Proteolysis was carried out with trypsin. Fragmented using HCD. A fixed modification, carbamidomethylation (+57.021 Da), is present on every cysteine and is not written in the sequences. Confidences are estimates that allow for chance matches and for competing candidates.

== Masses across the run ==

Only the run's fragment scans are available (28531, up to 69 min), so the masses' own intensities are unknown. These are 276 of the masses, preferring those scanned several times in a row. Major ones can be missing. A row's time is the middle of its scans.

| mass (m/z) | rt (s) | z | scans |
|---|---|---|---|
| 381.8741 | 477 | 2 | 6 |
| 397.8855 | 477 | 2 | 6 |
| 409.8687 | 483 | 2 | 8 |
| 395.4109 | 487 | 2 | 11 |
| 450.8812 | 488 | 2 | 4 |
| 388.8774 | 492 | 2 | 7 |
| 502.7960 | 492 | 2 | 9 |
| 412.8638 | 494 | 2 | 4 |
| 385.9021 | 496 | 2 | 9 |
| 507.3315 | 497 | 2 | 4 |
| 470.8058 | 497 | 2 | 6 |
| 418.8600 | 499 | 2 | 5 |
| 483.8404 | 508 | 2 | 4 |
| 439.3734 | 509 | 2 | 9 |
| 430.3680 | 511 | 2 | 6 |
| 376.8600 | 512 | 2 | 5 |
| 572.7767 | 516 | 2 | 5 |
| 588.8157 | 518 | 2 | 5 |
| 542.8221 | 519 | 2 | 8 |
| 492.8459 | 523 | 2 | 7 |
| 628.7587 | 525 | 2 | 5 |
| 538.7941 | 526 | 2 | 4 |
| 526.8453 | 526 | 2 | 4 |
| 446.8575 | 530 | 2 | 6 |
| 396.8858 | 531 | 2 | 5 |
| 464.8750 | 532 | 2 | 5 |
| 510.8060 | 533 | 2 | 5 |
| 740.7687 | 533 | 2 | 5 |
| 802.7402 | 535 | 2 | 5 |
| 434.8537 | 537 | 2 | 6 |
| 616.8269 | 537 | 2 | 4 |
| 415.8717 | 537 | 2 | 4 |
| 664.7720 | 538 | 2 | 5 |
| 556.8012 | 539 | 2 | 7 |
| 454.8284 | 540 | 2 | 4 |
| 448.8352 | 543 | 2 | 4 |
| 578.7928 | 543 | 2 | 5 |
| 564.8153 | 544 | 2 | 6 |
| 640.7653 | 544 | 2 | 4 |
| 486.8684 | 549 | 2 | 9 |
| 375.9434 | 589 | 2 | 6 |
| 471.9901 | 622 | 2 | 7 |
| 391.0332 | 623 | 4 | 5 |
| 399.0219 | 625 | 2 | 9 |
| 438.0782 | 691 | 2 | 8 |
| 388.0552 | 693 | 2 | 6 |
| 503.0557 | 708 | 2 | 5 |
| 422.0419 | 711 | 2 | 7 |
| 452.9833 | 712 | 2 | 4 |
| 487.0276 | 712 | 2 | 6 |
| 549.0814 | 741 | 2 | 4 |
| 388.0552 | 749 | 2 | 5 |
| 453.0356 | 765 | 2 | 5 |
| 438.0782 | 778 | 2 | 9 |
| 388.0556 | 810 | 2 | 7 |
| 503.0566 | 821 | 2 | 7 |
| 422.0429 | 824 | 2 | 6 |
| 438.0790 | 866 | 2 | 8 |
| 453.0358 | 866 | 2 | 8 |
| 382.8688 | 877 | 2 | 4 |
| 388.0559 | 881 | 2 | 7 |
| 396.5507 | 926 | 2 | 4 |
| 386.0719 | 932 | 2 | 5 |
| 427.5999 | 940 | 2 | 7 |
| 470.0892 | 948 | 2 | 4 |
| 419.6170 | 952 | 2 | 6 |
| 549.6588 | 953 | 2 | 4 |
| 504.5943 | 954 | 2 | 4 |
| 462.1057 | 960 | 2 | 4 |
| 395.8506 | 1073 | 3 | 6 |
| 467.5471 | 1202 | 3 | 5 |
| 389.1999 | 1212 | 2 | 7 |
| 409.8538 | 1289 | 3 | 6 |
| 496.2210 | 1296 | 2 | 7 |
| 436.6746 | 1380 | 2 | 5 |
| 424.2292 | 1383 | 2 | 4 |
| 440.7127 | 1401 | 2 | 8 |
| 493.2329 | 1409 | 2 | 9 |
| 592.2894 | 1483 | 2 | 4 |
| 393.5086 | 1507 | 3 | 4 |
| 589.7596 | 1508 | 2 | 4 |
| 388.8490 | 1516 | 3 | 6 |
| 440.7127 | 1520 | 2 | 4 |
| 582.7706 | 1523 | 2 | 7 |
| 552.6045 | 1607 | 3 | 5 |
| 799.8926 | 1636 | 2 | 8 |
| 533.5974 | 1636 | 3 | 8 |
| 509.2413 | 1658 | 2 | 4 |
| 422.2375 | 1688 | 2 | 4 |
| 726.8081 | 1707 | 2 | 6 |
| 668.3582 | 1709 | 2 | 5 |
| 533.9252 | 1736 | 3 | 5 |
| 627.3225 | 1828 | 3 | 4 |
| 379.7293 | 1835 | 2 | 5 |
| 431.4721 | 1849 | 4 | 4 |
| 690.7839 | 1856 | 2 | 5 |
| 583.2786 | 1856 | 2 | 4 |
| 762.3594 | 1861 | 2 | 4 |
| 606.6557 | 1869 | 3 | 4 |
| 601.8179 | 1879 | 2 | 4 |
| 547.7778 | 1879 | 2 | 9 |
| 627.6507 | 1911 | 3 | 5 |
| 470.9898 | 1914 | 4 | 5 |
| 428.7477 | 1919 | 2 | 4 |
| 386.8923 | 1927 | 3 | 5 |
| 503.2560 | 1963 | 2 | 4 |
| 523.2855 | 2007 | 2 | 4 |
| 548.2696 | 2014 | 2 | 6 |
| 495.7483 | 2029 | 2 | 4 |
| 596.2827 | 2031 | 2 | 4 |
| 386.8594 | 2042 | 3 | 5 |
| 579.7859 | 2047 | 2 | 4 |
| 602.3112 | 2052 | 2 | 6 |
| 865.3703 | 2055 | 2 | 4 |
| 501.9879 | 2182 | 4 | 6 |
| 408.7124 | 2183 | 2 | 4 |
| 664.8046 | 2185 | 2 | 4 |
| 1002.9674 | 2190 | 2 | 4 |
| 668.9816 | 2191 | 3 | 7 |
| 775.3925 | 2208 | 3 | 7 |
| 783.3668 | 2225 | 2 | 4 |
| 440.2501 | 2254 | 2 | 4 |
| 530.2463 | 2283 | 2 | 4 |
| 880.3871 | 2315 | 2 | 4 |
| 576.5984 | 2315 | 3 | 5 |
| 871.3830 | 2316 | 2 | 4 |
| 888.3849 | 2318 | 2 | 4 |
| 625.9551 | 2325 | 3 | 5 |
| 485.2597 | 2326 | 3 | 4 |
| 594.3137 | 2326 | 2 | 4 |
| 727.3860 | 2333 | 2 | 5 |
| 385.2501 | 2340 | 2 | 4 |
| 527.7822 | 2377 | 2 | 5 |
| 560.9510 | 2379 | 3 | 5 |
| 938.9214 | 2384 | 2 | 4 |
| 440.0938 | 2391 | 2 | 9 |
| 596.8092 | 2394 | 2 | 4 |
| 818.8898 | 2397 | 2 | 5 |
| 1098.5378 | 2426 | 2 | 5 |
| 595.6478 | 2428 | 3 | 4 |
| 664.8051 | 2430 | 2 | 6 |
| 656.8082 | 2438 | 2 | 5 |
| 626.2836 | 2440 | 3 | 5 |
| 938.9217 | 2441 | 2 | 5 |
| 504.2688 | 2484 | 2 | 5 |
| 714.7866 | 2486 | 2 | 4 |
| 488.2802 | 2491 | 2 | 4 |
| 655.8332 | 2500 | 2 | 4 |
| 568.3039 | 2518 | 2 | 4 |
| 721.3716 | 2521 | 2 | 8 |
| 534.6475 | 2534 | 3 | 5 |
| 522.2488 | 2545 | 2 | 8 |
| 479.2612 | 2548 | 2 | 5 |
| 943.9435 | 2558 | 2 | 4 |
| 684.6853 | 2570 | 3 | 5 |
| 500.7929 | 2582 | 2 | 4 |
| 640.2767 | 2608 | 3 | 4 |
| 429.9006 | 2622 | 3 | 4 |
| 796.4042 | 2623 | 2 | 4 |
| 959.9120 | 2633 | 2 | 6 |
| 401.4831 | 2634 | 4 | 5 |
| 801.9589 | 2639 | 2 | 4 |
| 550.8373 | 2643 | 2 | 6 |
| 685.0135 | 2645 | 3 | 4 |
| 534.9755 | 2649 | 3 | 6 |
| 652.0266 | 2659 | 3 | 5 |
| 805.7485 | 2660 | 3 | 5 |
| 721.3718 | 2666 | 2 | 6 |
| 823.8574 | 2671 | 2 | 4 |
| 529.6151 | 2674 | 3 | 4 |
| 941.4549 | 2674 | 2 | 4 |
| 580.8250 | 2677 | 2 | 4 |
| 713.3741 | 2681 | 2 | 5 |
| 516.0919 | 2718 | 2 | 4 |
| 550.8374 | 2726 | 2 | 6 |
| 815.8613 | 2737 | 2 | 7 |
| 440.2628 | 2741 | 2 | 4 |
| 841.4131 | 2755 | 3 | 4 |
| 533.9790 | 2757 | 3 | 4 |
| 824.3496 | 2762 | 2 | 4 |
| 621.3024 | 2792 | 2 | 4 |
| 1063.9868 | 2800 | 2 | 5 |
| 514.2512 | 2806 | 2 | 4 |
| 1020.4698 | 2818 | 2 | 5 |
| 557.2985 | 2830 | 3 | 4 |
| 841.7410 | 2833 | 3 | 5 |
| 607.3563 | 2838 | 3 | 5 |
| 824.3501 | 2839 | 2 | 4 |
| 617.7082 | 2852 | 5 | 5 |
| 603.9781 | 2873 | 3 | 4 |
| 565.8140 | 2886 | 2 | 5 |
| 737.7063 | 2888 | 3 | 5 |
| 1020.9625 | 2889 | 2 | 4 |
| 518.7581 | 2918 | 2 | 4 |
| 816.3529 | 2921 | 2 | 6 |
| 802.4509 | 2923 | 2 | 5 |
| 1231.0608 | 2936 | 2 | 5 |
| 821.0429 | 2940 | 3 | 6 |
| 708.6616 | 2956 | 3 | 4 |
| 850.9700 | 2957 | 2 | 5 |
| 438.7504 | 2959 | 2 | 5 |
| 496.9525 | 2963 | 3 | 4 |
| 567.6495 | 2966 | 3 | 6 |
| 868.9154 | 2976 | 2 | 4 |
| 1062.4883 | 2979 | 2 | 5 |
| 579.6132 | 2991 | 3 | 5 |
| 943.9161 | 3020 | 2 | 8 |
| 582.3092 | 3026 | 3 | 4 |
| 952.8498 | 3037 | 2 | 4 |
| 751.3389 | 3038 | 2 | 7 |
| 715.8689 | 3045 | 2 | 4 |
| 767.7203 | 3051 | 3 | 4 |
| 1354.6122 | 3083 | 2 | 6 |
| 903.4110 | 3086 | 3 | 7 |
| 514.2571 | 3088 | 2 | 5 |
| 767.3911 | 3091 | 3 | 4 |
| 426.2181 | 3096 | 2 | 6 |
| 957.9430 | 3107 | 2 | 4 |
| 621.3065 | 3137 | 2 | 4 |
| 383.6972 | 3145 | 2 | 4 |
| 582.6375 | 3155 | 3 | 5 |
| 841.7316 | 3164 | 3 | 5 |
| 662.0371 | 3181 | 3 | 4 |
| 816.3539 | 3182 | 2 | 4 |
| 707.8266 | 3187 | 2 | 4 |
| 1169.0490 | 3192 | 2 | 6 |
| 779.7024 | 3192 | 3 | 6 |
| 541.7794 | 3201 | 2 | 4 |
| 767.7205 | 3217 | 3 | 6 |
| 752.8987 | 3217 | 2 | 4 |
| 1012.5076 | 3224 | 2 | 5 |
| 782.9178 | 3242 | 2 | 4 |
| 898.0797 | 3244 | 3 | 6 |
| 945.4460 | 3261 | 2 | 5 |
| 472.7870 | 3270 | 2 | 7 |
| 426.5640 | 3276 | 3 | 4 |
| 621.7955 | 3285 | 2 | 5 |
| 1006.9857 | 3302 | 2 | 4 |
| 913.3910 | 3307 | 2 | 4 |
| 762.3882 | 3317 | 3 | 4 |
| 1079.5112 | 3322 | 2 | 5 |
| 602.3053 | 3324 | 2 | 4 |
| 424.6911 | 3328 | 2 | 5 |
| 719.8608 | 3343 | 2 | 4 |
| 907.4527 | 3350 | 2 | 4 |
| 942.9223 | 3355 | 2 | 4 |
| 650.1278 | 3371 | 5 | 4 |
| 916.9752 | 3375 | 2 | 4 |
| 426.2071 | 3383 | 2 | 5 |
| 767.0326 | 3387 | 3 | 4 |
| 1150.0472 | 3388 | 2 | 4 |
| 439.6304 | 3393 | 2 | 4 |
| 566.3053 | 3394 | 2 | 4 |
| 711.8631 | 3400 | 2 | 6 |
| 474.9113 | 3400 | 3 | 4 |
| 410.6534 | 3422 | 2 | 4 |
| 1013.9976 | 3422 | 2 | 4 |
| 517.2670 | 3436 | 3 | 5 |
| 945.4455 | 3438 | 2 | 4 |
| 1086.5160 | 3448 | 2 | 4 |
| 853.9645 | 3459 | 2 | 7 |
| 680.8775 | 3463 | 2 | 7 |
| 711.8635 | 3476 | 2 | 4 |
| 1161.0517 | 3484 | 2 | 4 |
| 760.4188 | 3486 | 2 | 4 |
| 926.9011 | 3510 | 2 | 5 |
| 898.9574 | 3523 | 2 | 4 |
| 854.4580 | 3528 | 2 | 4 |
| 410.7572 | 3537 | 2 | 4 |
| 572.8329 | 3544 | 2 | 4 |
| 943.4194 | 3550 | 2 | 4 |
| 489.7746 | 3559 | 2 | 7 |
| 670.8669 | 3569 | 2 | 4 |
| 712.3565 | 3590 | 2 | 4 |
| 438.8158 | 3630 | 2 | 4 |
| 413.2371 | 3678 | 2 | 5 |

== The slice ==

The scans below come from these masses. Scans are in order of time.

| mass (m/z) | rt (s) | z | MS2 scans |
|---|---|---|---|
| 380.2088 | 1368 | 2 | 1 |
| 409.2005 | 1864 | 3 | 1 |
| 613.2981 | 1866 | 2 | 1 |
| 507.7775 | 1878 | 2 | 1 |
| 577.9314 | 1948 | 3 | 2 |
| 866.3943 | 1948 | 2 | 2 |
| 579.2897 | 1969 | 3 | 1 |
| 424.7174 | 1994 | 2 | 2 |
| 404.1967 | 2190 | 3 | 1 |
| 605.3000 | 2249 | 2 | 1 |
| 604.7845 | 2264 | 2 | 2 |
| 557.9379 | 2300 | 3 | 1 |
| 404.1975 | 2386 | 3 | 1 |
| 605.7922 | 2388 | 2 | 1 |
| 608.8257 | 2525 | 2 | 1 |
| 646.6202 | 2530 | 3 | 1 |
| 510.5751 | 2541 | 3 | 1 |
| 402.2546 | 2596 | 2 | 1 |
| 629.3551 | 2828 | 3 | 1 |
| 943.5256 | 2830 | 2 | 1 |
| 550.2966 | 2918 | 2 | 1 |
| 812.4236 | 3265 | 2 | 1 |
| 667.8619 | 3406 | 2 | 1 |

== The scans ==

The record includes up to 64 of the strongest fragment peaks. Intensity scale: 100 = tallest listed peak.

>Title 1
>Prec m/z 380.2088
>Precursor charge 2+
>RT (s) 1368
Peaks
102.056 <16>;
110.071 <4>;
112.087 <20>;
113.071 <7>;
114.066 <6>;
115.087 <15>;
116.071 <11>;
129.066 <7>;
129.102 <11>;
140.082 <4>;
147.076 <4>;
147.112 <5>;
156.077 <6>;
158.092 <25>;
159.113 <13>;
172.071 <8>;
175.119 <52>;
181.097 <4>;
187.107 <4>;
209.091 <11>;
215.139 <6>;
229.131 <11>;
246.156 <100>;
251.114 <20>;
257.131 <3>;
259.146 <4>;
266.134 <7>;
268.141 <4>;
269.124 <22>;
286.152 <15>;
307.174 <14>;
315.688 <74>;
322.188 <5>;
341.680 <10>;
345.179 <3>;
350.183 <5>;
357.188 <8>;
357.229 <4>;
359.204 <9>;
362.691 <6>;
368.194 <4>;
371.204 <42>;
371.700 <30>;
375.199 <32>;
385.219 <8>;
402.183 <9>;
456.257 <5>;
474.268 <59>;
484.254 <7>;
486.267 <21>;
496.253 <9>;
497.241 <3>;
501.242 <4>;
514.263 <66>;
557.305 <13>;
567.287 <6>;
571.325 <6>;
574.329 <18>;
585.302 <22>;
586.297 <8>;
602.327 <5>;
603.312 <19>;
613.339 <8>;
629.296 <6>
Peptide: ANKAEAR
ID confidence: very low, 30%
Labelled peaks: 102.056 E immonium, 112.087 R-17 immonium, 158.092 a2, 175.119 y1, 229.131 y2-17, 246.156 y2, 357.188 y3-18, 368.194 b4-17, 371.204 p-18(2+), 371.700 p-17(2+), 375.199 y3, 385.219 b4, 486.267 a5, 496.253 b5-18, 514.263 b5, 557.305 y5-17, 567.287 b6-18, 574.329 y5, 585.302 b6

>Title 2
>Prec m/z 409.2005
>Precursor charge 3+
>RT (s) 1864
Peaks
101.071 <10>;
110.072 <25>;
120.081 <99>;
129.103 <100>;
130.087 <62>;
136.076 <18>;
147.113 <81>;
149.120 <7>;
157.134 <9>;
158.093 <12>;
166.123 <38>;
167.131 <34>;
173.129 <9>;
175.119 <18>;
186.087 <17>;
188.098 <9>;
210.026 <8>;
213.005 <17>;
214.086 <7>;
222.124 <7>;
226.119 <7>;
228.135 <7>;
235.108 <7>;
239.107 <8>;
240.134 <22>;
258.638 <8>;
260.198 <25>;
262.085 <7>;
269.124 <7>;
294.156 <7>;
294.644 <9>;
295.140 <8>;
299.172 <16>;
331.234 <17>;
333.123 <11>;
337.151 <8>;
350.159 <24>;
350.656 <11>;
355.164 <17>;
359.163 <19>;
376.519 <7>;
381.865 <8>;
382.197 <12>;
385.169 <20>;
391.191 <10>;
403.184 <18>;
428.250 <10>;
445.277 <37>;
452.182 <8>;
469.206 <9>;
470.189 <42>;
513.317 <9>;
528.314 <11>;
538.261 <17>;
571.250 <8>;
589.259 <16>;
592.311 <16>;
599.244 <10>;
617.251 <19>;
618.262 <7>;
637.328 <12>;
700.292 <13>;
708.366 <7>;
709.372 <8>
Peptide: QKDDFM(+15.99)NAIK
ID confidence: very high, 99%
Labelled peaks: 101.071 a1, 120.081 b2-18(2+), 129.103 y1-18, 130.087 y1-17, 147.113 y1, 158.093 internal-NA-28, 166.123 y3(2+), 186.087 internal-NA, 235.108 b4-18(2+), 240.134 b2-17, 260.198 y2, 262.085 internal-M(+15.99)N, 299.172 internal-NAI, 331.234 y3, 333.123 internal-M(+15.99)NA, 355.164 b3-17, 428.250 y4-17, 445.277 y4, 469.206 b4-18, 470.189 b4-17, 528.314 y5-64, 592.311 y5, 617.251 b5-17

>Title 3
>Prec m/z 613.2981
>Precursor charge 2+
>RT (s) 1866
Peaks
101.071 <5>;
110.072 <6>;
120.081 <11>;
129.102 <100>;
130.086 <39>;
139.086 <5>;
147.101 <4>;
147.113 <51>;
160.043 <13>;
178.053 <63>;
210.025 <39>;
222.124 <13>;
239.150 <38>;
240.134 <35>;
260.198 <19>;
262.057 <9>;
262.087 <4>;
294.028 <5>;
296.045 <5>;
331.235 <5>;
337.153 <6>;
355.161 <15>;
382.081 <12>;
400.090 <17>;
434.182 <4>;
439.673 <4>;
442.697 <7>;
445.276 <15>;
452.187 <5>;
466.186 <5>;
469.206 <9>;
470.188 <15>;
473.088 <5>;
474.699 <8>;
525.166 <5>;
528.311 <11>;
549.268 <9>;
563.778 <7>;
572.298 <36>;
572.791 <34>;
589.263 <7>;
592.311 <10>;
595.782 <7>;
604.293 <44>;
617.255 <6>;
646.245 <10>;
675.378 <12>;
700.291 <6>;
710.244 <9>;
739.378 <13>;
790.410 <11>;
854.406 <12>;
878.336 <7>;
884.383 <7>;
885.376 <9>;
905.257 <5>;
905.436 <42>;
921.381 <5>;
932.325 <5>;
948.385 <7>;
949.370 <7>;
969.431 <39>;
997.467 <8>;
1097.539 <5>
Same neutral mass as scan 2, at another charge and at about the same time. Recurring here: that scan's y1, y2, y3, y4 and y5.
Peptide: QKDDFM(+15.99)NAIK
ID confidence: very high, 99%
Labelled peaks: 101.071 a1, 120.081 F immonium, 129.102 y1-18, 130.086 y1-17, 147.113 y1, 239.150 b2-18, 240.134 b2-17, 260.198 y2, 262.087 internal-M(+15.99)N, 331.235 y3, 355.161 b3-17, 439.673 b7-17(2+), 445.276 y4, 469.206 b4-18, 470.188 b4-17, 474.699 b8-18(2+), 525.166 internal-DDFM(+15.99), 528.311 y5-64, 549.268 y9(2+), 592.311 y5, 604.293 p-18(2+), 617.255 b5-17, 675.378 y6-64, 739.378 y6, 790.410 y7-64, 854.406 y7, 878.336 b7-17, 905.436 y8-64, 948.385 b8-18, 949.370 b8-17, 969.431 y8, 1097.539 y9

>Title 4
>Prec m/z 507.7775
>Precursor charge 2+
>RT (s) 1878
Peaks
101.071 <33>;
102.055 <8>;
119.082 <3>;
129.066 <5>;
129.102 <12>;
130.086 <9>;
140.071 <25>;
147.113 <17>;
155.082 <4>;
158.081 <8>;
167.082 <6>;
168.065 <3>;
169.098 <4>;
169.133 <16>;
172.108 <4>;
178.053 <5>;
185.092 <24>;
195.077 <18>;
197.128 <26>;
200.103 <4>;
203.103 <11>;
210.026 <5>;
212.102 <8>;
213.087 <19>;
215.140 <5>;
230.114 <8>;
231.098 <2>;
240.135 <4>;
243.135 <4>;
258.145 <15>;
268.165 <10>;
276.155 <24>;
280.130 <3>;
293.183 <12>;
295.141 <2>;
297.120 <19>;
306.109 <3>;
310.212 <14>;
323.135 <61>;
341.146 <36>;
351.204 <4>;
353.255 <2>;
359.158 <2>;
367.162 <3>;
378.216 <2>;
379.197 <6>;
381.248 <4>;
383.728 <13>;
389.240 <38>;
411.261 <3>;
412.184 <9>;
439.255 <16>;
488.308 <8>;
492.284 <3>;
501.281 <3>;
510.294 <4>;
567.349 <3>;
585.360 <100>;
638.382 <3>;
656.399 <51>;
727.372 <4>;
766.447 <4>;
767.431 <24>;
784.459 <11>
Peptide: ETQAPVIEK
ID confidence: very high, 99%
Labelled peaks: 101.071 Q immonium, 102.055 a1, 129.102 y1-18, 130.086 y1-17, 147.113 y1, 169.098 internal-AP, 169.133 internal-PV-28, 172.108 internal-QA-28, 197.128 internal-PV, 200.103 internal-QA, 203.103 a2, 212.102 internal-TQ-18, 213.087 b2-18, 215.140 internal-IE-28, 230.114 internal-TQ, 231.098 b2, 243.135 internal-IE, 258.145 y2-18, 268.165 internal-APV, 276.155 y2, 293.183 y5(2+), 310.212 internal-PVI, 341.146 b3-18, 359.158 b3, 381.248 internal-APVI, 383.728 y7-18(2+), 389.240 y3, 412.184 b4-18, 439.255 internal-PVIE, 488.308 y4, 567.349 y5-18, 585.360 y5, 638.382 y6-18, 656.399 y6, 766.447 y7-18, 767.431 y7-17, 784.459 y7

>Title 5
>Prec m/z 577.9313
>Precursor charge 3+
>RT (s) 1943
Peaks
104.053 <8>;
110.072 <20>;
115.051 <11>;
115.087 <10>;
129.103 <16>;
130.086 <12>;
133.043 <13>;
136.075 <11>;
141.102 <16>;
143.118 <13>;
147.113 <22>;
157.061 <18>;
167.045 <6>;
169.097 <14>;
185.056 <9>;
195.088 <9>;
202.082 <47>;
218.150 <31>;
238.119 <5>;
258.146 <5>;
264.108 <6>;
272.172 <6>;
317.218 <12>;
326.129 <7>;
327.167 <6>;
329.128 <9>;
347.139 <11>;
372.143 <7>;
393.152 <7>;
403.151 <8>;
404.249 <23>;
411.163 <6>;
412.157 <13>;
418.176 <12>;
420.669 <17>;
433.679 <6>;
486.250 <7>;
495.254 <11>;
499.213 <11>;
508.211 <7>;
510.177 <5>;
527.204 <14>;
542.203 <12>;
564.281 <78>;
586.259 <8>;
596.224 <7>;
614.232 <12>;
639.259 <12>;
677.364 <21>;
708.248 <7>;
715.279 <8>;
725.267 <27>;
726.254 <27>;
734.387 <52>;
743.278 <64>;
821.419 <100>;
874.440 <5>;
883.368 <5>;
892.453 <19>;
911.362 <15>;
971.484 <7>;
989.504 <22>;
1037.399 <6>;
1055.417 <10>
Peptide: SNMGHSEPASGLCSVAK
ID confidence: very high, 99%
Labelled peaks: 104.053 M immonium, 110.072 H immonium, 129.103 y1-18, 130.086 y1-17, 133.043 C(cam) immonium, 141.102 internal-PA-28, 147.113 y1, 169.097 internal-PA, 185.056 b2-17, 195.088 internal-GH, 202.082 b2, 218.150 y2, 258.146 internal-SGL, 264.108 b5(2+), 317.218 y3, 326.129 internal-MGH, 329.128 internal-CSV-18, 347.139 internal-CSV, 372.143 b7(2+), 404.249 y4, 411.163 internal-GHSE, 412.157 b8-17(2+), 418.176 internal-SGLC, 420.669 b8(2+), 486.250 y10-18(2+), 495.254 y10(2+), 510.177 b5-17, 527.204 b5, 564.281 y5, 596.224 b6-18, 614.232 b6, 677.364 y6, 715.279 a7, 725.267 b7-18, 726.254 b7-17, 734.387 y7, 743.278 b7, 821.419 y8, 874.440 y9-18, 883.368 a9, 892.453 y9, 911.362 b9, 971.484 y10-18, 989.504 y10, 1037.399 b11-18, 1055.417 b11

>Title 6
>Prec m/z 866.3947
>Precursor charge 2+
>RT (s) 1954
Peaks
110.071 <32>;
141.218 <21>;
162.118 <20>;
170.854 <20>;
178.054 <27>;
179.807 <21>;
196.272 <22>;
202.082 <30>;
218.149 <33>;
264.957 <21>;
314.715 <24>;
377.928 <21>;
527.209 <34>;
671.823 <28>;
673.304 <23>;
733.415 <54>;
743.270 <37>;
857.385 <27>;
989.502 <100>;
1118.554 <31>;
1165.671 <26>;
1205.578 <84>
Same neutral mass as scan 5, in a different charge state and at about the same time. Recurring here: that scan's b2, b5, b7, y2 and y10.
Peptide: SNMGHSEPASGLCSVAK
ID confidence: high, 90%
Labelled peaks: 110.071 H immonium, 202.082 b2, 218.149 y2, 527.209 b5, 671.823 y13(2+), 743.270 b7, 857.385 p-18(2+), 989.502 y10, 1118.554 y11, 1205.578 y12

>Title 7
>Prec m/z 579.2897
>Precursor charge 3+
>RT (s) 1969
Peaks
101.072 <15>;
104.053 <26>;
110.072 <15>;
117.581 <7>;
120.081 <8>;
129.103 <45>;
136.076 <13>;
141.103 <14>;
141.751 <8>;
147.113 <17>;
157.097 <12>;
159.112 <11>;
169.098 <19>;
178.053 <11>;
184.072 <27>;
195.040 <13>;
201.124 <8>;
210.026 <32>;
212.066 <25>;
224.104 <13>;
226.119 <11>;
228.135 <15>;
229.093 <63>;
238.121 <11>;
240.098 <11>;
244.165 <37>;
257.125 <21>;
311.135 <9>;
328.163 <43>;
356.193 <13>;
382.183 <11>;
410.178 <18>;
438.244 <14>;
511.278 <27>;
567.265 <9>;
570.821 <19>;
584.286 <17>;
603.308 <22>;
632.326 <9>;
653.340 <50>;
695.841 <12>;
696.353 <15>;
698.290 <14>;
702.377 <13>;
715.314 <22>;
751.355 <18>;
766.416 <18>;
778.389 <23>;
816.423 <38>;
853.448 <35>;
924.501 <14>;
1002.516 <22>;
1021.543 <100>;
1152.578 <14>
Peptide: NNVQQMPASLSQGHPK
ID confidence: very high, 99%
Labelled peaks: 101.072 Q immonium, 104.053 M immonium, 110.072 H immonium, 129.103 y1-18, 141.103 internal-PA-28, 147.113 y1, 169.098 internal-PA, 201.124 internal-SL, 212.066 b2-17, 228.135 internal-VQ, 229.093 b2, 244.165 y2, 257.125 internal-QQ, 311.135 b3-17, 328.163 b3, 356.193 internal-VQQ, 410.178 internal-SQGH, 438.244 y4, 511.278 y10(2+), 584.286 b5, 653.340 y6, 695.841 y13-18(2+), 696.353 y13-17(2+), 698.290 b6-17, 715.314 b6, 766.416 y7, 853.448 y8, 924.501 y9, 1021.543 y10, 1152.578 y11

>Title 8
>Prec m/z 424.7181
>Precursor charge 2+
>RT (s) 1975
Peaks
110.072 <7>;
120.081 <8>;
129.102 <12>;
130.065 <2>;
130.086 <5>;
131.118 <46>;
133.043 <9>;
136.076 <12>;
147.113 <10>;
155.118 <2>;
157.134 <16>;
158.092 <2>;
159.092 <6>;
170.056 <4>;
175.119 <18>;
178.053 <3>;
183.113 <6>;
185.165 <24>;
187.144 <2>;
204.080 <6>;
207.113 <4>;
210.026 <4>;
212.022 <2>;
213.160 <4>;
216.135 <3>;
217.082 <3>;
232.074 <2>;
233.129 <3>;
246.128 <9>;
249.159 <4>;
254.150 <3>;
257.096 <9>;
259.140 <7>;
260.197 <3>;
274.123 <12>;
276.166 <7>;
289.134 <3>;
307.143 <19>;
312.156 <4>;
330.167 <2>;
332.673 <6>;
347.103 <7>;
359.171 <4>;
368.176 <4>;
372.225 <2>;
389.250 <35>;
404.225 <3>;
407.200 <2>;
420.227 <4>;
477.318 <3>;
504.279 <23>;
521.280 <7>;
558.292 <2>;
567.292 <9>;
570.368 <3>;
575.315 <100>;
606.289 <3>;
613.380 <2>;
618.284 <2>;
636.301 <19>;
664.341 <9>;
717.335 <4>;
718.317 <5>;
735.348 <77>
Peptide: LCADITR
ID confidence: very high, 99%
Labelled peaks: 133.043 C(cam) immonium, 158.092 y1-17, 175.119 y1, 204.080 internal-CA-28, 232.074 internal-CA, 246.128 a2, 259.140 y2-17, 274.123 b2, 276.166 y2, 312.156 internal-DIT-18, 330.167 internal-DIT, 347.103 internal-CAD, 359.171 y6-18(2+), 368.176 y6(2+), 372.225 y3-17, 389.250 y3, 504.279 y4, 558.292 y5-17, 575.315 y5, 717.335 y6-18, 718.317 y6-17, 735.348 y6

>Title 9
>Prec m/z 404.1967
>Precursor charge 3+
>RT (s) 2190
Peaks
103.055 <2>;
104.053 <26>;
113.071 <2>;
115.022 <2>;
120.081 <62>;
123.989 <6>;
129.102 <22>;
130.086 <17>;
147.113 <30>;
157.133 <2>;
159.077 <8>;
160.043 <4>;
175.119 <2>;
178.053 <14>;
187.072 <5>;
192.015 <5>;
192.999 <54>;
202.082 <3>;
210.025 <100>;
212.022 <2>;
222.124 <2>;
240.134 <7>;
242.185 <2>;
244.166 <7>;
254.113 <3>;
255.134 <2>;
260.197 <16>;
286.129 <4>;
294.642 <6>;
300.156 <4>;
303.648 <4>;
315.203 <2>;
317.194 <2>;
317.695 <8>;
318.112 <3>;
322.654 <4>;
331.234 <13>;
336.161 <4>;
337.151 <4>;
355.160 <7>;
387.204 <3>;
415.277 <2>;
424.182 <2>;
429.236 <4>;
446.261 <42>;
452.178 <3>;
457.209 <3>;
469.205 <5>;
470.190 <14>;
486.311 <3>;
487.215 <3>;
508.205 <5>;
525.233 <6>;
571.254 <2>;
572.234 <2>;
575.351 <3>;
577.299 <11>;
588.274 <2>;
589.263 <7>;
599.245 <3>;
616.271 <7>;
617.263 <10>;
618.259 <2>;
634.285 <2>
Compared with scan 2, this peptide measures about 15.01 Da lighter. Recurring here: that scan's y1, y2 and y3. Shifted by that mass: scan 2's y5 to 577.299.
Peptide: QKDDFMN(+0.98)AIK
ID confidence: very high, 99%
Labelled peaks: 104.053 M immonium, 120.081 b2-18(2+), 129.102 y1-18, 130.086 y1-17, 147.113 y1, 159.077 internal-N(+0.98)A-28, 187.072 internal-N(+0.98)A, 240.134 b2-17, 242.185 y2-18, 260.197 y2, 300.156 internal-N(+0.98)AI, 318.112 internal-MN(+0.98)A, 331.234 y3, 355.160 b3-17, 429.236 y4-17, 446.261 y4, 469.205 b4-18, 470.190 b4-17, 487.215 b4, 577.299 y5, 616.271 b5-18, 617.263 b5-17, 634.285 b5

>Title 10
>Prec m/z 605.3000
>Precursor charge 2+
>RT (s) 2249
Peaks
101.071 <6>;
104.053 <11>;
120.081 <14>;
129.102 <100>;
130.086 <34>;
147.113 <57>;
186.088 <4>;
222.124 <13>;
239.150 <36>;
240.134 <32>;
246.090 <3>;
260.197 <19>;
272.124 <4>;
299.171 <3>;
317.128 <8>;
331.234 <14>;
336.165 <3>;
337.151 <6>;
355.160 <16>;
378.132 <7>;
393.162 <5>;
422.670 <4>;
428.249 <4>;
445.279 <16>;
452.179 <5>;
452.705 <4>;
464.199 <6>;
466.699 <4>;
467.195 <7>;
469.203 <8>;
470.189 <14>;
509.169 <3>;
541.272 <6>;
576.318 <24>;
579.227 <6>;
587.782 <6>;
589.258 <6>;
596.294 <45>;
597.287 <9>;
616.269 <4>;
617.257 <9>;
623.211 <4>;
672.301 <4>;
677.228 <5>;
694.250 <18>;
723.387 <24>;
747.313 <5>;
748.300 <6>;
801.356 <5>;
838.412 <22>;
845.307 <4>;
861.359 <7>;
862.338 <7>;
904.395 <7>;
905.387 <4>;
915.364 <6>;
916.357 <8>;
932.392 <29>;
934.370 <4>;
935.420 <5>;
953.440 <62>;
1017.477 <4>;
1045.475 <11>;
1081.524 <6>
Compared with scan 9, the neutral mass is about 0.98 Da lighter. Shared peaks include scan 9's y1, y2 and y3. Moved by the same mass: that scan's y4 to 445.279, y5 to 576.318.
Peptide: QKDDFMNAIK
ID confidence: very high, 99%
Labelled peaks: 101.071 a1, 104.053 M immonium, 120.081 F immonium, 129.102 y1-18, 130.086 y1-17, 147.113 y1, 186.088 internal-NA, 239.150 b2-18, 240.134 b2-17, 246.090 internal-MN, 260.197 y2, 299.171 internal-NAI, 317.128 internal-MNA, 331.234 y3, 355.160 b3-17, 378.132 internal-DDF, 393.162 internal-FMN, 428.249 y4-17, 445.279 y4, 464.199 internal-FMNA, 466.699 b8-18(2+), 467.195 b8-17(2+), 469.203 b4-18, 470.189 b4-17, 509.169 internal-DDFM, 541.272 y9(2+), 576.318 y5, 596.294 p-18(2+), 616.269 b5-18, 617.257 b5-17, 723.387 y6, 747.313 b6-18, 748.300 b6-17, 838.412 y7, 861.359 b7-18, 862.338 b7-17, 932.392 b8-18, 935.420 y8-18, 953.440 y8, 1045.475 b9-18

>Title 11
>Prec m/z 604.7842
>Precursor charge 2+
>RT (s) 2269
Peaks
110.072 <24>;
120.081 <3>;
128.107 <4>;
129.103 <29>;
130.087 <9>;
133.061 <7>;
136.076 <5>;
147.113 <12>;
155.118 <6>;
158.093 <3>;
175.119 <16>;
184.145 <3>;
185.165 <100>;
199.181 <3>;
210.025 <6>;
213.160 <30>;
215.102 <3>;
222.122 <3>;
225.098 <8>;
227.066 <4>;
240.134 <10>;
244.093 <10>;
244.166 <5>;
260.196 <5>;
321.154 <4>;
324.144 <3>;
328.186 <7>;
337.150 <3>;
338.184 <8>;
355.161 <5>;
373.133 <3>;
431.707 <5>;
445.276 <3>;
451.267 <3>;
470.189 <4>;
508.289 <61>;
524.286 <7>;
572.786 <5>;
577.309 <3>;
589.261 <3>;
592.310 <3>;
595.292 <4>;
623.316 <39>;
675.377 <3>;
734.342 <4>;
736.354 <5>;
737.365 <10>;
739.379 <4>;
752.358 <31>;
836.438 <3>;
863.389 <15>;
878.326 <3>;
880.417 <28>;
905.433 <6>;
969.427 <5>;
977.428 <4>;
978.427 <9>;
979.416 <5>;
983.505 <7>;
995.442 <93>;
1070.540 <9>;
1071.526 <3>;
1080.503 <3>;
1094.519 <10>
Compared with scan 2, the neutral mass is about 17.03 Da lighter. The peaks in common include that scan's y1, y2, y4 and y5.
Peptide: (-17.03)-QKDDFM(+15.99)NAIK
ID confidence: high, 90%
Labelled peaks: 120.081 F immonium, 129.103 y1-18, 130.087 y1-17, 147.113 y1, 222.122 b2-18, 240.134 b2, 260.196 y2, 337.150 b3-18, 355.161 b3, 445.276 y4, 470.189 b4, 572.786 p-64(2+), 592.310 y5, 675.377 y6-64, 739.379 y6, 878.326 b7, 905.433 y8-64, 969.427 y8, 1080.503 y9-17

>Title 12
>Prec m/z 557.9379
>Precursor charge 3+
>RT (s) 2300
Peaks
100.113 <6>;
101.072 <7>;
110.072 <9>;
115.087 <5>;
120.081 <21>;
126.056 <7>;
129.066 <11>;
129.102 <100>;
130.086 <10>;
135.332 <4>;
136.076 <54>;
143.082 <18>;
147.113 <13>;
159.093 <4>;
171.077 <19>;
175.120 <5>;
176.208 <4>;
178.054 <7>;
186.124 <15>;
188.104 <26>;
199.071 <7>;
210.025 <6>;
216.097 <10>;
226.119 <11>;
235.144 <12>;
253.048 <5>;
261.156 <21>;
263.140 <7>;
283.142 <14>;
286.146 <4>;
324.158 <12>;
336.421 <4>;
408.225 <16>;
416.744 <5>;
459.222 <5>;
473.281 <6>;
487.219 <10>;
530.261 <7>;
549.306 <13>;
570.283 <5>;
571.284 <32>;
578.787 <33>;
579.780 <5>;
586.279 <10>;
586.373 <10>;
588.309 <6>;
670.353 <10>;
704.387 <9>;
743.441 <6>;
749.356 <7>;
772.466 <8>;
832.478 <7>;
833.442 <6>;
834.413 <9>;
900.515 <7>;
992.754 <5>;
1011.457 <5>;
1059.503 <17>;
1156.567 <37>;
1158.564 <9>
Peptide: NTDGKPPEYVYFNK
ID confidence: very high, 99%
Labelled peaks: 120.081 F immonium, 129.102 y1-18, 130.086 y1-17, 136.076 Y immonium, 147.113 y1, 186.124 internal-GK, 188.104 a2, 199.071 b2-17, 216.097 b2, 235.144 internal-YV-28, 261.156 y2, 263.140 internal-YV, 286.146 y4(2+), 324.158 internal-PPE, 408.225 y3, 487.219 internal-PPEY, 530.261 y8(2+), 570.283 y9-17(2+), 571.284 y4, 578.787 y9(2+), 670.353 y5, 1059.503 y8, 1156.567 y9

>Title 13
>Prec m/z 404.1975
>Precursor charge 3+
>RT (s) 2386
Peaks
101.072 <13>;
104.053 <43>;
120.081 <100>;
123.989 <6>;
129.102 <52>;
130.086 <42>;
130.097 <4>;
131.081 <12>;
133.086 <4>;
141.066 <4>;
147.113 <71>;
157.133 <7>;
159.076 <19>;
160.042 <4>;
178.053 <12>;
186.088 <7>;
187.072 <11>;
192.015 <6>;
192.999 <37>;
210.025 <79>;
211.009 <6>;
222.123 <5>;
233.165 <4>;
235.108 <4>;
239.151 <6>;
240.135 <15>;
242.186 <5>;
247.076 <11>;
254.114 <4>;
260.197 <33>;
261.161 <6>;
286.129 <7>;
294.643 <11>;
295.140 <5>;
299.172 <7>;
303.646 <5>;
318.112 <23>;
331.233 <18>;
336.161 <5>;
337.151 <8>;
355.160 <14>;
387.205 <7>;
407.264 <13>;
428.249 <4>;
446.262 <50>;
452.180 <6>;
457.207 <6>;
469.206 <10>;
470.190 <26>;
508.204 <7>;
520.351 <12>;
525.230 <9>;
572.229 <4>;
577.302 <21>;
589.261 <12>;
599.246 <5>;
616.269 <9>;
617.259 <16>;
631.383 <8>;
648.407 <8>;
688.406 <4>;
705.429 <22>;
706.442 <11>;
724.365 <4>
Same precursor as scan 9, but 3 min later. Recurring here: that scan's y1, y2, y3, y4 and y5.
Peptide: QKDDFMN(+0.98)AIK
ID confidence: very high, 99%
Labelled peaks: 101.072 a1, 104.053 M immonium, 120.081 b2-18(2+), 129.102 y1-18, 130.086 y1-17, 147.113 y1, 159.076 internal-N(+0.98)A-28, 187.072 internal-N(+0.98)A, 235.108 b4-18(2+), 239.151 b2-18, 240.135 b2-17, 242.186 y2-18, 247.076 internal-MN(+0.98), 260.197 y2, 318.112 internal-MN(+0.98)A, 331.233 y3, 355.160 b3-17, 428.249 y4-18, 446.262 y4, 469.206 b4-18, 470.190 b4-17, 577.302 y5, 616.269 b5-18, 617.259 b5-17, 724.365 y6

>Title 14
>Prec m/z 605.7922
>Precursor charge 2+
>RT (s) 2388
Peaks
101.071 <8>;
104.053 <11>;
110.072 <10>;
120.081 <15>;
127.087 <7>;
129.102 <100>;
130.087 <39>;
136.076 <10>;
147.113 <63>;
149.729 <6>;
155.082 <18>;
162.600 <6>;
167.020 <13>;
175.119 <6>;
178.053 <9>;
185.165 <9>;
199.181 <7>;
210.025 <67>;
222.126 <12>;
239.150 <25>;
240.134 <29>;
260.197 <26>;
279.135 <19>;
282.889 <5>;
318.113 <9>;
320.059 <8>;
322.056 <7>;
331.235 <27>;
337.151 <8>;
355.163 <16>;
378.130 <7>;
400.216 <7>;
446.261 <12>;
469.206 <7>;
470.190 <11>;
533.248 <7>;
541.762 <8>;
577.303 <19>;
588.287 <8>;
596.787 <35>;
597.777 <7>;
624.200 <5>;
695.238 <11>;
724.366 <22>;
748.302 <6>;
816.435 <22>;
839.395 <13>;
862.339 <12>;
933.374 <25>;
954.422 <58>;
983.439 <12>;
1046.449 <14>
The same neutral mass as scan 13, in a different charge state and at about the same time. Shared peaks include scan 13's y1, y2, y3, y4, y5 and y6.
Peptide: QKDDFMN(+0.98)AIK
ID confidence: very high, 99%
Labelled peaks: 101.071 a1, 104.053 M immonium, 120.081 F immonium, 129.102 y1-18, 130.087 y1-17, 147.113 y1, 239.150 b2-18, 240.134 b2-17, 260.197 y2, 318.113 internal-MN(+0.98)A, 331.235 y3, 355.163 b3-17, 378.130 internal-DDF, 446.261 y4, 469.206 b4-18, 470.190 b4-17, 533.248 y9-17(2+), 541.762 y9(2+), 577.303 y5, 596.787 p-18(2+), 724.366 y6, 748.302 b6-17, 839.395 y7, 862.339 b7-18, 933.374 b8-18, 954.422 y8, 1046.449 b9-18

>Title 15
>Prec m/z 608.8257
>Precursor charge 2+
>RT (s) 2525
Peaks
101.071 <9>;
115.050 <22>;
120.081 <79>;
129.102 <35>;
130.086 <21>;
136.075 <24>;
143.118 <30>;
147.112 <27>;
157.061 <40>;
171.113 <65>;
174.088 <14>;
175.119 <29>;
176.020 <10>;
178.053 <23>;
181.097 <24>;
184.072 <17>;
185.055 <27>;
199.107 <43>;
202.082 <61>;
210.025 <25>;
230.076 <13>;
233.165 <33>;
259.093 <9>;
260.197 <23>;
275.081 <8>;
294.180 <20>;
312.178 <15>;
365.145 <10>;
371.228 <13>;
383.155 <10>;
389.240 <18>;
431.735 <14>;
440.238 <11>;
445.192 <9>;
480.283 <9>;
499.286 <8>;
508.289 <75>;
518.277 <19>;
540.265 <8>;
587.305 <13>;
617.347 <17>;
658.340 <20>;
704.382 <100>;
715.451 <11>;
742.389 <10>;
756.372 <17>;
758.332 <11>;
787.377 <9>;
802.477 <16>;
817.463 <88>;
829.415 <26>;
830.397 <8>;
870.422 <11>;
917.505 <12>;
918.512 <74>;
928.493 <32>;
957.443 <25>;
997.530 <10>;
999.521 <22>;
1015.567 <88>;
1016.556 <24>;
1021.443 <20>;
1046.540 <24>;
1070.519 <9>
Peptide: SNPTLSVEELK
ID confidence: very high, 99%
Labelled peaks: 129.102 y1-18, 130.086 y1-17, 147.112 y1, 171.113 internal-PT-28, 174.088 a2, 181.097 internal-PT-18, 184.072 b2-18, 185.055 b2-17, 199.107 internal-PT, 202.082 b2, 259.093 internal-EE, 260.197 y2, 371.228 y3-18, 383.155 b4-17, 389.240 y3, 445.192 internal-SVEE, 499.286 y9-18(2+), 508.289 y9(2+), 518.277 y4, 617.347 y5, 704.382 y6, 817.463 y7, 918.512 y8, 957.443 b9, 1015.567 y9, 1070.519 b10
Probably co-isolated: IFNDNSLSM(+15.99)EAFQHR (3+, m/z 608.95): 175.119 y1, 312.178 y2, 440.238 y3, 587.305 y4, 658.340 y5, 787.377 y6, 1021.443 y8

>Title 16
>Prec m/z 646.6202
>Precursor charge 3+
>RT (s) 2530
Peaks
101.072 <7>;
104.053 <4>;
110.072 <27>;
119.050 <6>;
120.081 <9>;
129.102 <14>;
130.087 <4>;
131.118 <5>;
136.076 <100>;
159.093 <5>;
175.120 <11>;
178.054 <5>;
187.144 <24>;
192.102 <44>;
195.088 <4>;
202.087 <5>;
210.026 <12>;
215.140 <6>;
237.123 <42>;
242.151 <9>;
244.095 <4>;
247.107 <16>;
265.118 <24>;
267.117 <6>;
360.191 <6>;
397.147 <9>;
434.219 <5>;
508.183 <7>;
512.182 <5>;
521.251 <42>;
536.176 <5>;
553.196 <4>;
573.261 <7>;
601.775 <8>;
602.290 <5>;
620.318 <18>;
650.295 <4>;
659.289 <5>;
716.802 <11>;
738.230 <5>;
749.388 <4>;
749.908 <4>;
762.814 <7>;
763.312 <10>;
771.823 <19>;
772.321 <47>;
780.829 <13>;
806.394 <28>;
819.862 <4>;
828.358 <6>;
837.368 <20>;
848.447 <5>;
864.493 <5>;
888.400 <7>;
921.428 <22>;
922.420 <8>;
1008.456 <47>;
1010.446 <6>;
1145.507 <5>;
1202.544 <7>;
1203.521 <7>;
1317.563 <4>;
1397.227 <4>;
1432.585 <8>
Peptide: YTIQDDGHSDWVSCVR
ID confidence: very high, 99%
Labelled peaks: 101.072 Q immonium, 110.072 H immonium, 136.076 Y immonium, 159.093 W immonium, 175.120 y1, 187.144 internal-TI-28, 195.088 internal-GH, 215.140 internal-TI, 237.123 a2, 242.151 internal-IQ, 244.095 internal-QD, 247.107 b2-18, 265.118 b2, 360.191 b3-18, 397.147 internal-DGHS, 434.219 y3, 521.251 y4, 573.261 y9(2+), 601.775 y10(2+), 620.318 y5, 659.289 y11(2+), 716.802 y12(2+), 771.823 y13-18(2+), 772.321 y13-17(2+), 780.829 y13(2+), 806.394 y6, 828.358 y14-18(2+), 837.368 y14(2+), 921.428 y7, 1008.456 y8, 1145.507 y9, 1202.544 y10, 1317.563 y11, 1432.585 y12

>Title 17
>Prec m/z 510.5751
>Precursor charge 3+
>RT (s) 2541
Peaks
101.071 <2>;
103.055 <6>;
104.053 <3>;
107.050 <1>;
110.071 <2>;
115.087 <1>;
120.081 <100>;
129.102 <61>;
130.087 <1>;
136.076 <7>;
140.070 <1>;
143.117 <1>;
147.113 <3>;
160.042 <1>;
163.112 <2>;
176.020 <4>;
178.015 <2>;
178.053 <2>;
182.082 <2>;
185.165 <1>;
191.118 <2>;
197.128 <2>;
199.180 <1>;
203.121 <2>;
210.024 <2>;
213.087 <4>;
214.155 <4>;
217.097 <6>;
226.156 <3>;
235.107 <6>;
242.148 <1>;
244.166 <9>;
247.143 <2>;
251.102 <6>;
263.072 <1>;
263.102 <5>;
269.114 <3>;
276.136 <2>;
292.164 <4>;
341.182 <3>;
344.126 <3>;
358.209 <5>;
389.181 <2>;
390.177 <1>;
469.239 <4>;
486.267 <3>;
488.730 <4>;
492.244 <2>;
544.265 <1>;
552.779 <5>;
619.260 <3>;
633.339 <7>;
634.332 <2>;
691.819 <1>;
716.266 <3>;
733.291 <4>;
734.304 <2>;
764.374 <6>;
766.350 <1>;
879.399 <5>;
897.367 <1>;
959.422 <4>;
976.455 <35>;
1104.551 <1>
Peptide: FDYKPDMFQNPK
ID confidence: very high, 99%
Labelled peaks: 101.071 Q immonium, 104.053 M immonium, 120.081 F immonium, 129.102 y1-18, 130.087 y1-17, 136.076 Y immonium, 147.113 y1, 213.087 internal-PD, 226.156 y2-18, 235.107 a2, 244.166 y2, 263.102 b2, 276.136 internal-FQ, 292.164 internal-YK, 341.182 y3-17, 344.126 internal-PDM, 358.209 y3, 390.177 internal-FQN, 469.239 y4-17, 486.267 y4, 488.730 y8(2+), 544.265 y9-17(2+), 552.779 y9(2+), 633.339 y5, 691.819 y11(2+), 764.374 y6, 766.350 b6, 879.399 y7, 959.422 y8-17, 976.455 y8, 1104.551 y9

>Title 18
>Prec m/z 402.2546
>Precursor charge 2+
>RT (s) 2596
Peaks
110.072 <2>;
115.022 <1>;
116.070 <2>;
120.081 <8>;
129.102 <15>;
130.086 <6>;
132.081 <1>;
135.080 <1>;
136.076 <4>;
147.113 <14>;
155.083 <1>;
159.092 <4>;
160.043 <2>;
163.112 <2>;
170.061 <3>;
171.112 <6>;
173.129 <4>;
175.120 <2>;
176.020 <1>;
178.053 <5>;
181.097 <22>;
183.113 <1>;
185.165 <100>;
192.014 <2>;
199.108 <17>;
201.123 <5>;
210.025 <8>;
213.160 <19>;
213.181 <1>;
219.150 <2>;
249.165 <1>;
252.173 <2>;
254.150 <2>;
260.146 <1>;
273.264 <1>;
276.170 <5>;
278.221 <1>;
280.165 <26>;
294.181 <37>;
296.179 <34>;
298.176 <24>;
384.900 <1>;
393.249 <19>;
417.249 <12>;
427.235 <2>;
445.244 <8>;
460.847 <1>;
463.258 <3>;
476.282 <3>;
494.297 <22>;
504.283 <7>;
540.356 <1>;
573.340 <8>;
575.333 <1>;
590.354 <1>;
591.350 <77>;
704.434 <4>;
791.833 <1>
Peptide: VLPTVFK
ID confidence: high, 95%
Labelled peaks: 120.081 F immonium, 129.102 y1-18, 130.086 y1-17, 147.113 y1, 171.112 internal-PT-28, 173.129 internal-TV-28, 181.097 internal-PT-18, 183.113 internal-TV-18, 185.165 a2, 199.108 internal-PT, 201.123 internal-TV, 213.160 b2, 276.170 y2-18, 280.165 internal-PTV-18, 294.181 y2, 296.179 y5(2+), 298.176 internal-PTV, 393.249 y3, 445.244 internal-PTVF, 476.282 y4-18, 494.297 y4, 573.340 y5-18, 591.350 y5, 704.434 y6

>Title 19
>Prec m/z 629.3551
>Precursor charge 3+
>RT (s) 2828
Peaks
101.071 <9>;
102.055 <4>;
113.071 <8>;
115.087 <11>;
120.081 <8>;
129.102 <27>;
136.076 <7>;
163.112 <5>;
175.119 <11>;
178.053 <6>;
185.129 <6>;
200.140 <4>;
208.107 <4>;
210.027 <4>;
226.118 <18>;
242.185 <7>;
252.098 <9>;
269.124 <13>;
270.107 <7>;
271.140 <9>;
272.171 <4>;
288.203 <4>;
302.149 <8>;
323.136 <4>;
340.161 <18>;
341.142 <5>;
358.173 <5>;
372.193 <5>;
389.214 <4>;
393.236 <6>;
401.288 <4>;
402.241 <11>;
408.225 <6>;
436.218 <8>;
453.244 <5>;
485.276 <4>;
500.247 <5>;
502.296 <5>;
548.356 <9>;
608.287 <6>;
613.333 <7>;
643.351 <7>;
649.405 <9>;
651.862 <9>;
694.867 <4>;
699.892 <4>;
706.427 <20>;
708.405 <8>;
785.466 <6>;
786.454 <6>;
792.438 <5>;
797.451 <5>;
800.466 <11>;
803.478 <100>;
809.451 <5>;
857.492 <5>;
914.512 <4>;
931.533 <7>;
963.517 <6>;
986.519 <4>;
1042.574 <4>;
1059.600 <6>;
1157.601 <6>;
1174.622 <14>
Peptide: ER(+0.98)ALLKDQQPGTFLLR
ID confidence: high, 90%
Labelled peaks: 101.071 Q immonium, 102.055 a1, 120.081 F immonium, 175.119 y1, 185.129 internal-AL, 226.118 internal-QP, 242.185 internal-LK, 269.124 b2-18, 270.107 b2-17, 288.203 y2, 340.161 b3-18, 341.142 b3-17, 358.173 b3, 393.236 y7-18(2+), 401.288 y3, 402.241 y7(2+), 453.244 b4-18, 500.247 internal-KDQQ, 548.356 y4, 643.351 y11-17(2+), 649.405 y5, 651.862 y11(2+), 699.892 y12-17(2+), 706.427 y6, 708.405 y12(2+), 785.466 y7-18, 786.454 y7-17, 800.466 y14(2+), 803.478 y7, 809.451 b7-18, 914.512 y8-17, 931.533 y8, 1042.574 y9-17, 1059.600 y9, 1157.601 y10-17, 1174.622 y10

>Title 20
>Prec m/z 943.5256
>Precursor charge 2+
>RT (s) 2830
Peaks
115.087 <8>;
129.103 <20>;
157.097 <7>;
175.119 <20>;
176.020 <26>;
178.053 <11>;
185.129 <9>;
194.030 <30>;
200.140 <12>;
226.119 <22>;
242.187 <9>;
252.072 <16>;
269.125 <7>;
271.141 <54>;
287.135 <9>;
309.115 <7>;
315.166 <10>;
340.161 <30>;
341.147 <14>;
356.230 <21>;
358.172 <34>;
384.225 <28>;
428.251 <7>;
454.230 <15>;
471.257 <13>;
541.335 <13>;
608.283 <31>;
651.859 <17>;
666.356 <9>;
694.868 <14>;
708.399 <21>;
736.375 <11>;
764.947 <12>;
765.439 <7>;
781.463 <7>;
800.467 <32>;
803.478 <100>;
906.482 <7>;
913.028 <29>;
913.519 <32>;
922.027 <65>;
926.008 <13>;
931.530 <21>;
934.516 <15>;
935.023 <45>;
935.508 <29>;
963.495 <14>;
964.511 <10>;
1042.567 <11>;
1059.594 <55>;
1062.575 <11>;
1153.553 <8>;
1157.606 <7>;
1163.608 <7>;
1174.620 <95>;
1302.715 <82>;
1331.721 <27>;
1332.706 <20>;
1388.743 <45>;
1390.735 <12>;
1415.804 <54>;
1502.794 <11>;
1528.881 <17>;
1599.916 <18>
The same neutral mass as scan 19, at another charge and at about the same time. The peaks in common include that scan's y1, y7, y8, y9, y10, y11(2+), y12(2+) and y14(2+).
Peptide: ER(+0.98)ALLKDQQPGTFLLR
ID confidence: high, 90%
Labelled peaks: 175.119 y1, 185.129 internal-AL, 226.119 internal-QP, 242.187 internal-LK, 269.125 b2-18, 287.135 b2, 340.161 b3-18, 341.147 b3-17, 358.172 b3, 454.230 b4-17, 471.257 b4, 651.859 y11(2+), 708.399 y12(2+), 764.947 y13(2+), 800.467 y14(2+), 803.478 y7, 913.519 y8-18, 931.530 y8, 934.516 p-18(2+), 935.023 p-17(2+), 1042.567 y9-17, 1059.594 y9, 1157.606 y10-17, 1163.608 b10-17, 1174.620 y10, 1302.715 y11, 1415.804 y12, 1528.881 y13, 1599.916 y14

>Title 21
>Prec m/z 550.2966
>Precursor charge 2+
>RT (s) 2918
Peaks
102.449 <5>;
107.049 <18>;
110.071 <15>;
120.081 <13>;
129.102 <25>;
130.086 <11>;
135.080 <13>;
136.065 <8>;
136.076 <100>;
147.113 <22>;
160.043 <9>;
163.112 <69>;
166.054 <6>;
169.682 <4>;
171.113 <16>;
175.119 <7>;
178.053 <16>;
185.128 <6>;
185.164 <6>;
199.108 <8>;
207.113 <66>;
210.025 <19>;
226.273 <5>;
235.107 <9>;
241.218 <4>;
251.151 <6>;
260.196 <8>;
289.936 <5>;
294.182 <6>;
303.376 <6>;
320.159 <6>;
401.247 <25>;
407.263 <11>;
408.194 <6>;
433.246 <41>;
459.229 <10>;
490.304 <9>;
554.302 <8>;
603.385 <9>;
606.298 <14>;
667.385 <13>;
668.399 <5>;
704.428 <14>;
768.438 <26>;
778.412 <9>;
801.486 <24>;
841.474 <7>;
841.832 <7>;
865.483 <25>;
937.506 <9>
Peptide: AYPTIM(+15.99)FIK
ID confidence: very high, 99%
Labelled peaks: 120.081 F immonium, 129.102 y1-18, 130.086 y1-17, 136.076 Y immonium, 147.113 y1, 171.113 internal-PT-28, 199.108 internal-PT, 207.113 a2, 235.107 b2, 260.196 y2, 401.247 y7-64(2+), 407.263 y3, 408.194 internal-IM(+15.99)F, 433.246 y7(2+), 459.229 internal-PTIM(+15.99), 490.304 y4-64, 554.302 y4, 603.385 y5-64, 606.298 internal-PTIM(+15.99)F, 667.385 y5, 768.438 y6, 801.486 y7-64, 865.483 y7

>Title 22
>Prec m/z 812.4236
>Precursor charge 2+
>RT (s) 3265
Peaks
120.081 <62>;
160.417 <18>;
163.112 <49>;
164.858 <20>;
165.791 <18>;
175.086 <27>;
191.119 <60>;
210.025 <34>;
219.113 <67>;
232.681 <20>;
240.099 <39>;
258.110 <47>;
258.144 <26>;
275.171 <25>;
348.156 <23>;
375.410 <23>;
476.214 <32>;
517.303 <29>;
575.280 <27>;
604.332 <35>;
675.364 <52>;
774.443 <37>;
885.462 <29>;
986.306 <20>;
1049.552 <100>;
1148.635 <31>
Peptide: AFEQVFQVASLEQK
ID confidence: very high, 99%
Labelled peaks: 120.081 F immonium, 191.119 a2, 219.113 b2, 240.099 internal-EQ-18, 258.110 internal-EQ, 258.144 y2-17, 275.171 y2, 348.156 b3, 476.214 b4, 517.303 y4, 575.280 b5, 604.332 y5, 675.364 y6, 774.443 y7, 885.462 y8-17, 1049.552 y9, 1148.635 y10

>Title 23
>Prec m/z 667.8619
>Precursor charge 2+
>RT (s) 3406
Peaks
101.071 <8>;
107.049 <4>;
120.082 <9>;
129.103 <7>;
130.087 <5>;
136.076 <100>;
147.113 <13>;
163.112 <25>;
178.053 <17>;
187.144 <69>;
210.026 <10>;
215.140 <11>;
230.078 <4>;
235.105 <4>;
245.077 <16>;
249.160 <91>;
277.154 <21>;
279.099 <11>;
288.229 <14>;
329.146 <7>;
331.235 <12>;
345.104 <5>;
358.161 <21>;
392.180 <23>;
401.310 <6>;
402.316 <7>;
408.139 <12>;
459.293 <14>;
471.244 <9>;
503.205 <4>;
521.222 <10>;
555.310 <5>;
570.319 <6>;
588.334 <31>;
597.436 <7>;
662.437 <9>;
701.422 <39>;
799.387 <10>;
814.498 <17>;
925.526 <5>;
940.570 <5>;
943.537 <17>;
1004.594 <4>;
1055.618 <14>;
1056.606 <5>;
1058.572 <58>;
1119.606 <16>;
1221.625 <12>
Peptide: LYDELIEQALK
ID confidence: very high, 99%
Labelled peaks: 101.071 Q immonium, 129.103 y1-18, 130.087 y1-17, 136.076 Y immonium, 147.113 y1, 245.077 internal-DE, 249.160 a2, 277.154 b2, 279.099 internal-YD, 329.146 internal-EQA, 331.235 y3, 358.161 internal-DEL, 392.180 b3, 408.139 internal-YDE, 459.293 y4, 471.244 internal-DELI, 503.205 b4-18, 521.222 b4, 570.319 y5-18, 588.334 y5, 701.422 y6, 814.498 y7, 925.526 y8-18, 943.537 y8, 1058.572 y9, 1221.625 y10

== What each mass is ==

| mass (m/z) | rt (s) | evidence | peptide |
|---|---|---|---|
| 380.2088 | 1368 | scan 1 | ANKAEAR (only a guess) |
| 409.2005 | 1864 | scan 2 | QKDDFM(+15.99)NAIK |
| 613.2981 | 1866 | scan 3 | QKDDFM(+15.99)NAIK |
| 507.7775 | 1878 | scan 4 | ETQAPVIEK |
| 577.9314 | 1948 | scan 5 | SNMGHSEPASGLCSVAK |
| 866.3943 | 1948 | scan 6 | SNMGHSEPASGLCSVAK |
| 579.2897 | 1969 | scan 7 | NNVQQMPASLSQGHPK |
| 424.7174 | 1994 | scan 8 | LCADITR |
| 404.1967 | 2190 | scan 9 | QKDDFMN(+0.98)AIK |
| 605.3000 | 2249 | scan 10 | QKDDFMNAIK |
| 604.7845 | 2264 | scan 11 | (-17.03)-QKDDFM(+15.99)NAIK |
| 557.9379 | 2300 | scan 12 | NTDGKPPEYVYFNK |
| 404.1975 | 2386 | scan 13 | QKDDFMN(+0.98)AIK |
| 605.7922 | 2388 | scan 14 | QKDDFMN(+0.98)AIK |
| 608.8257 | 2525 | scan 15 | SNPTLSVEELK |
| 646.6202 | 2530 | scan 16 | YTIQDDGHSDWVSCVR |
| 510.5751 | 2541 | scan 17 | FDYKPDMFQNPK |
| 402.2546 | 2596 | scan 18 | VLPTVFK |
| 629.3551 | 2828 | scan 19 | ER(+0.98)ALLKDQQPGTFLLR |
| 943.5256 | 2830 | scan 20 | ER(+0.98)ALLKDQQPGTFLLR |
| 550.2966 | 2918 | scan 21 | AYPTIM(+15.99)FIK |
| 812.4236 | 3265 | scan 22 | AFEQVFQVASLEQK |
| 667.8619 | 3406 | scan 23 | LYDELIEQALK |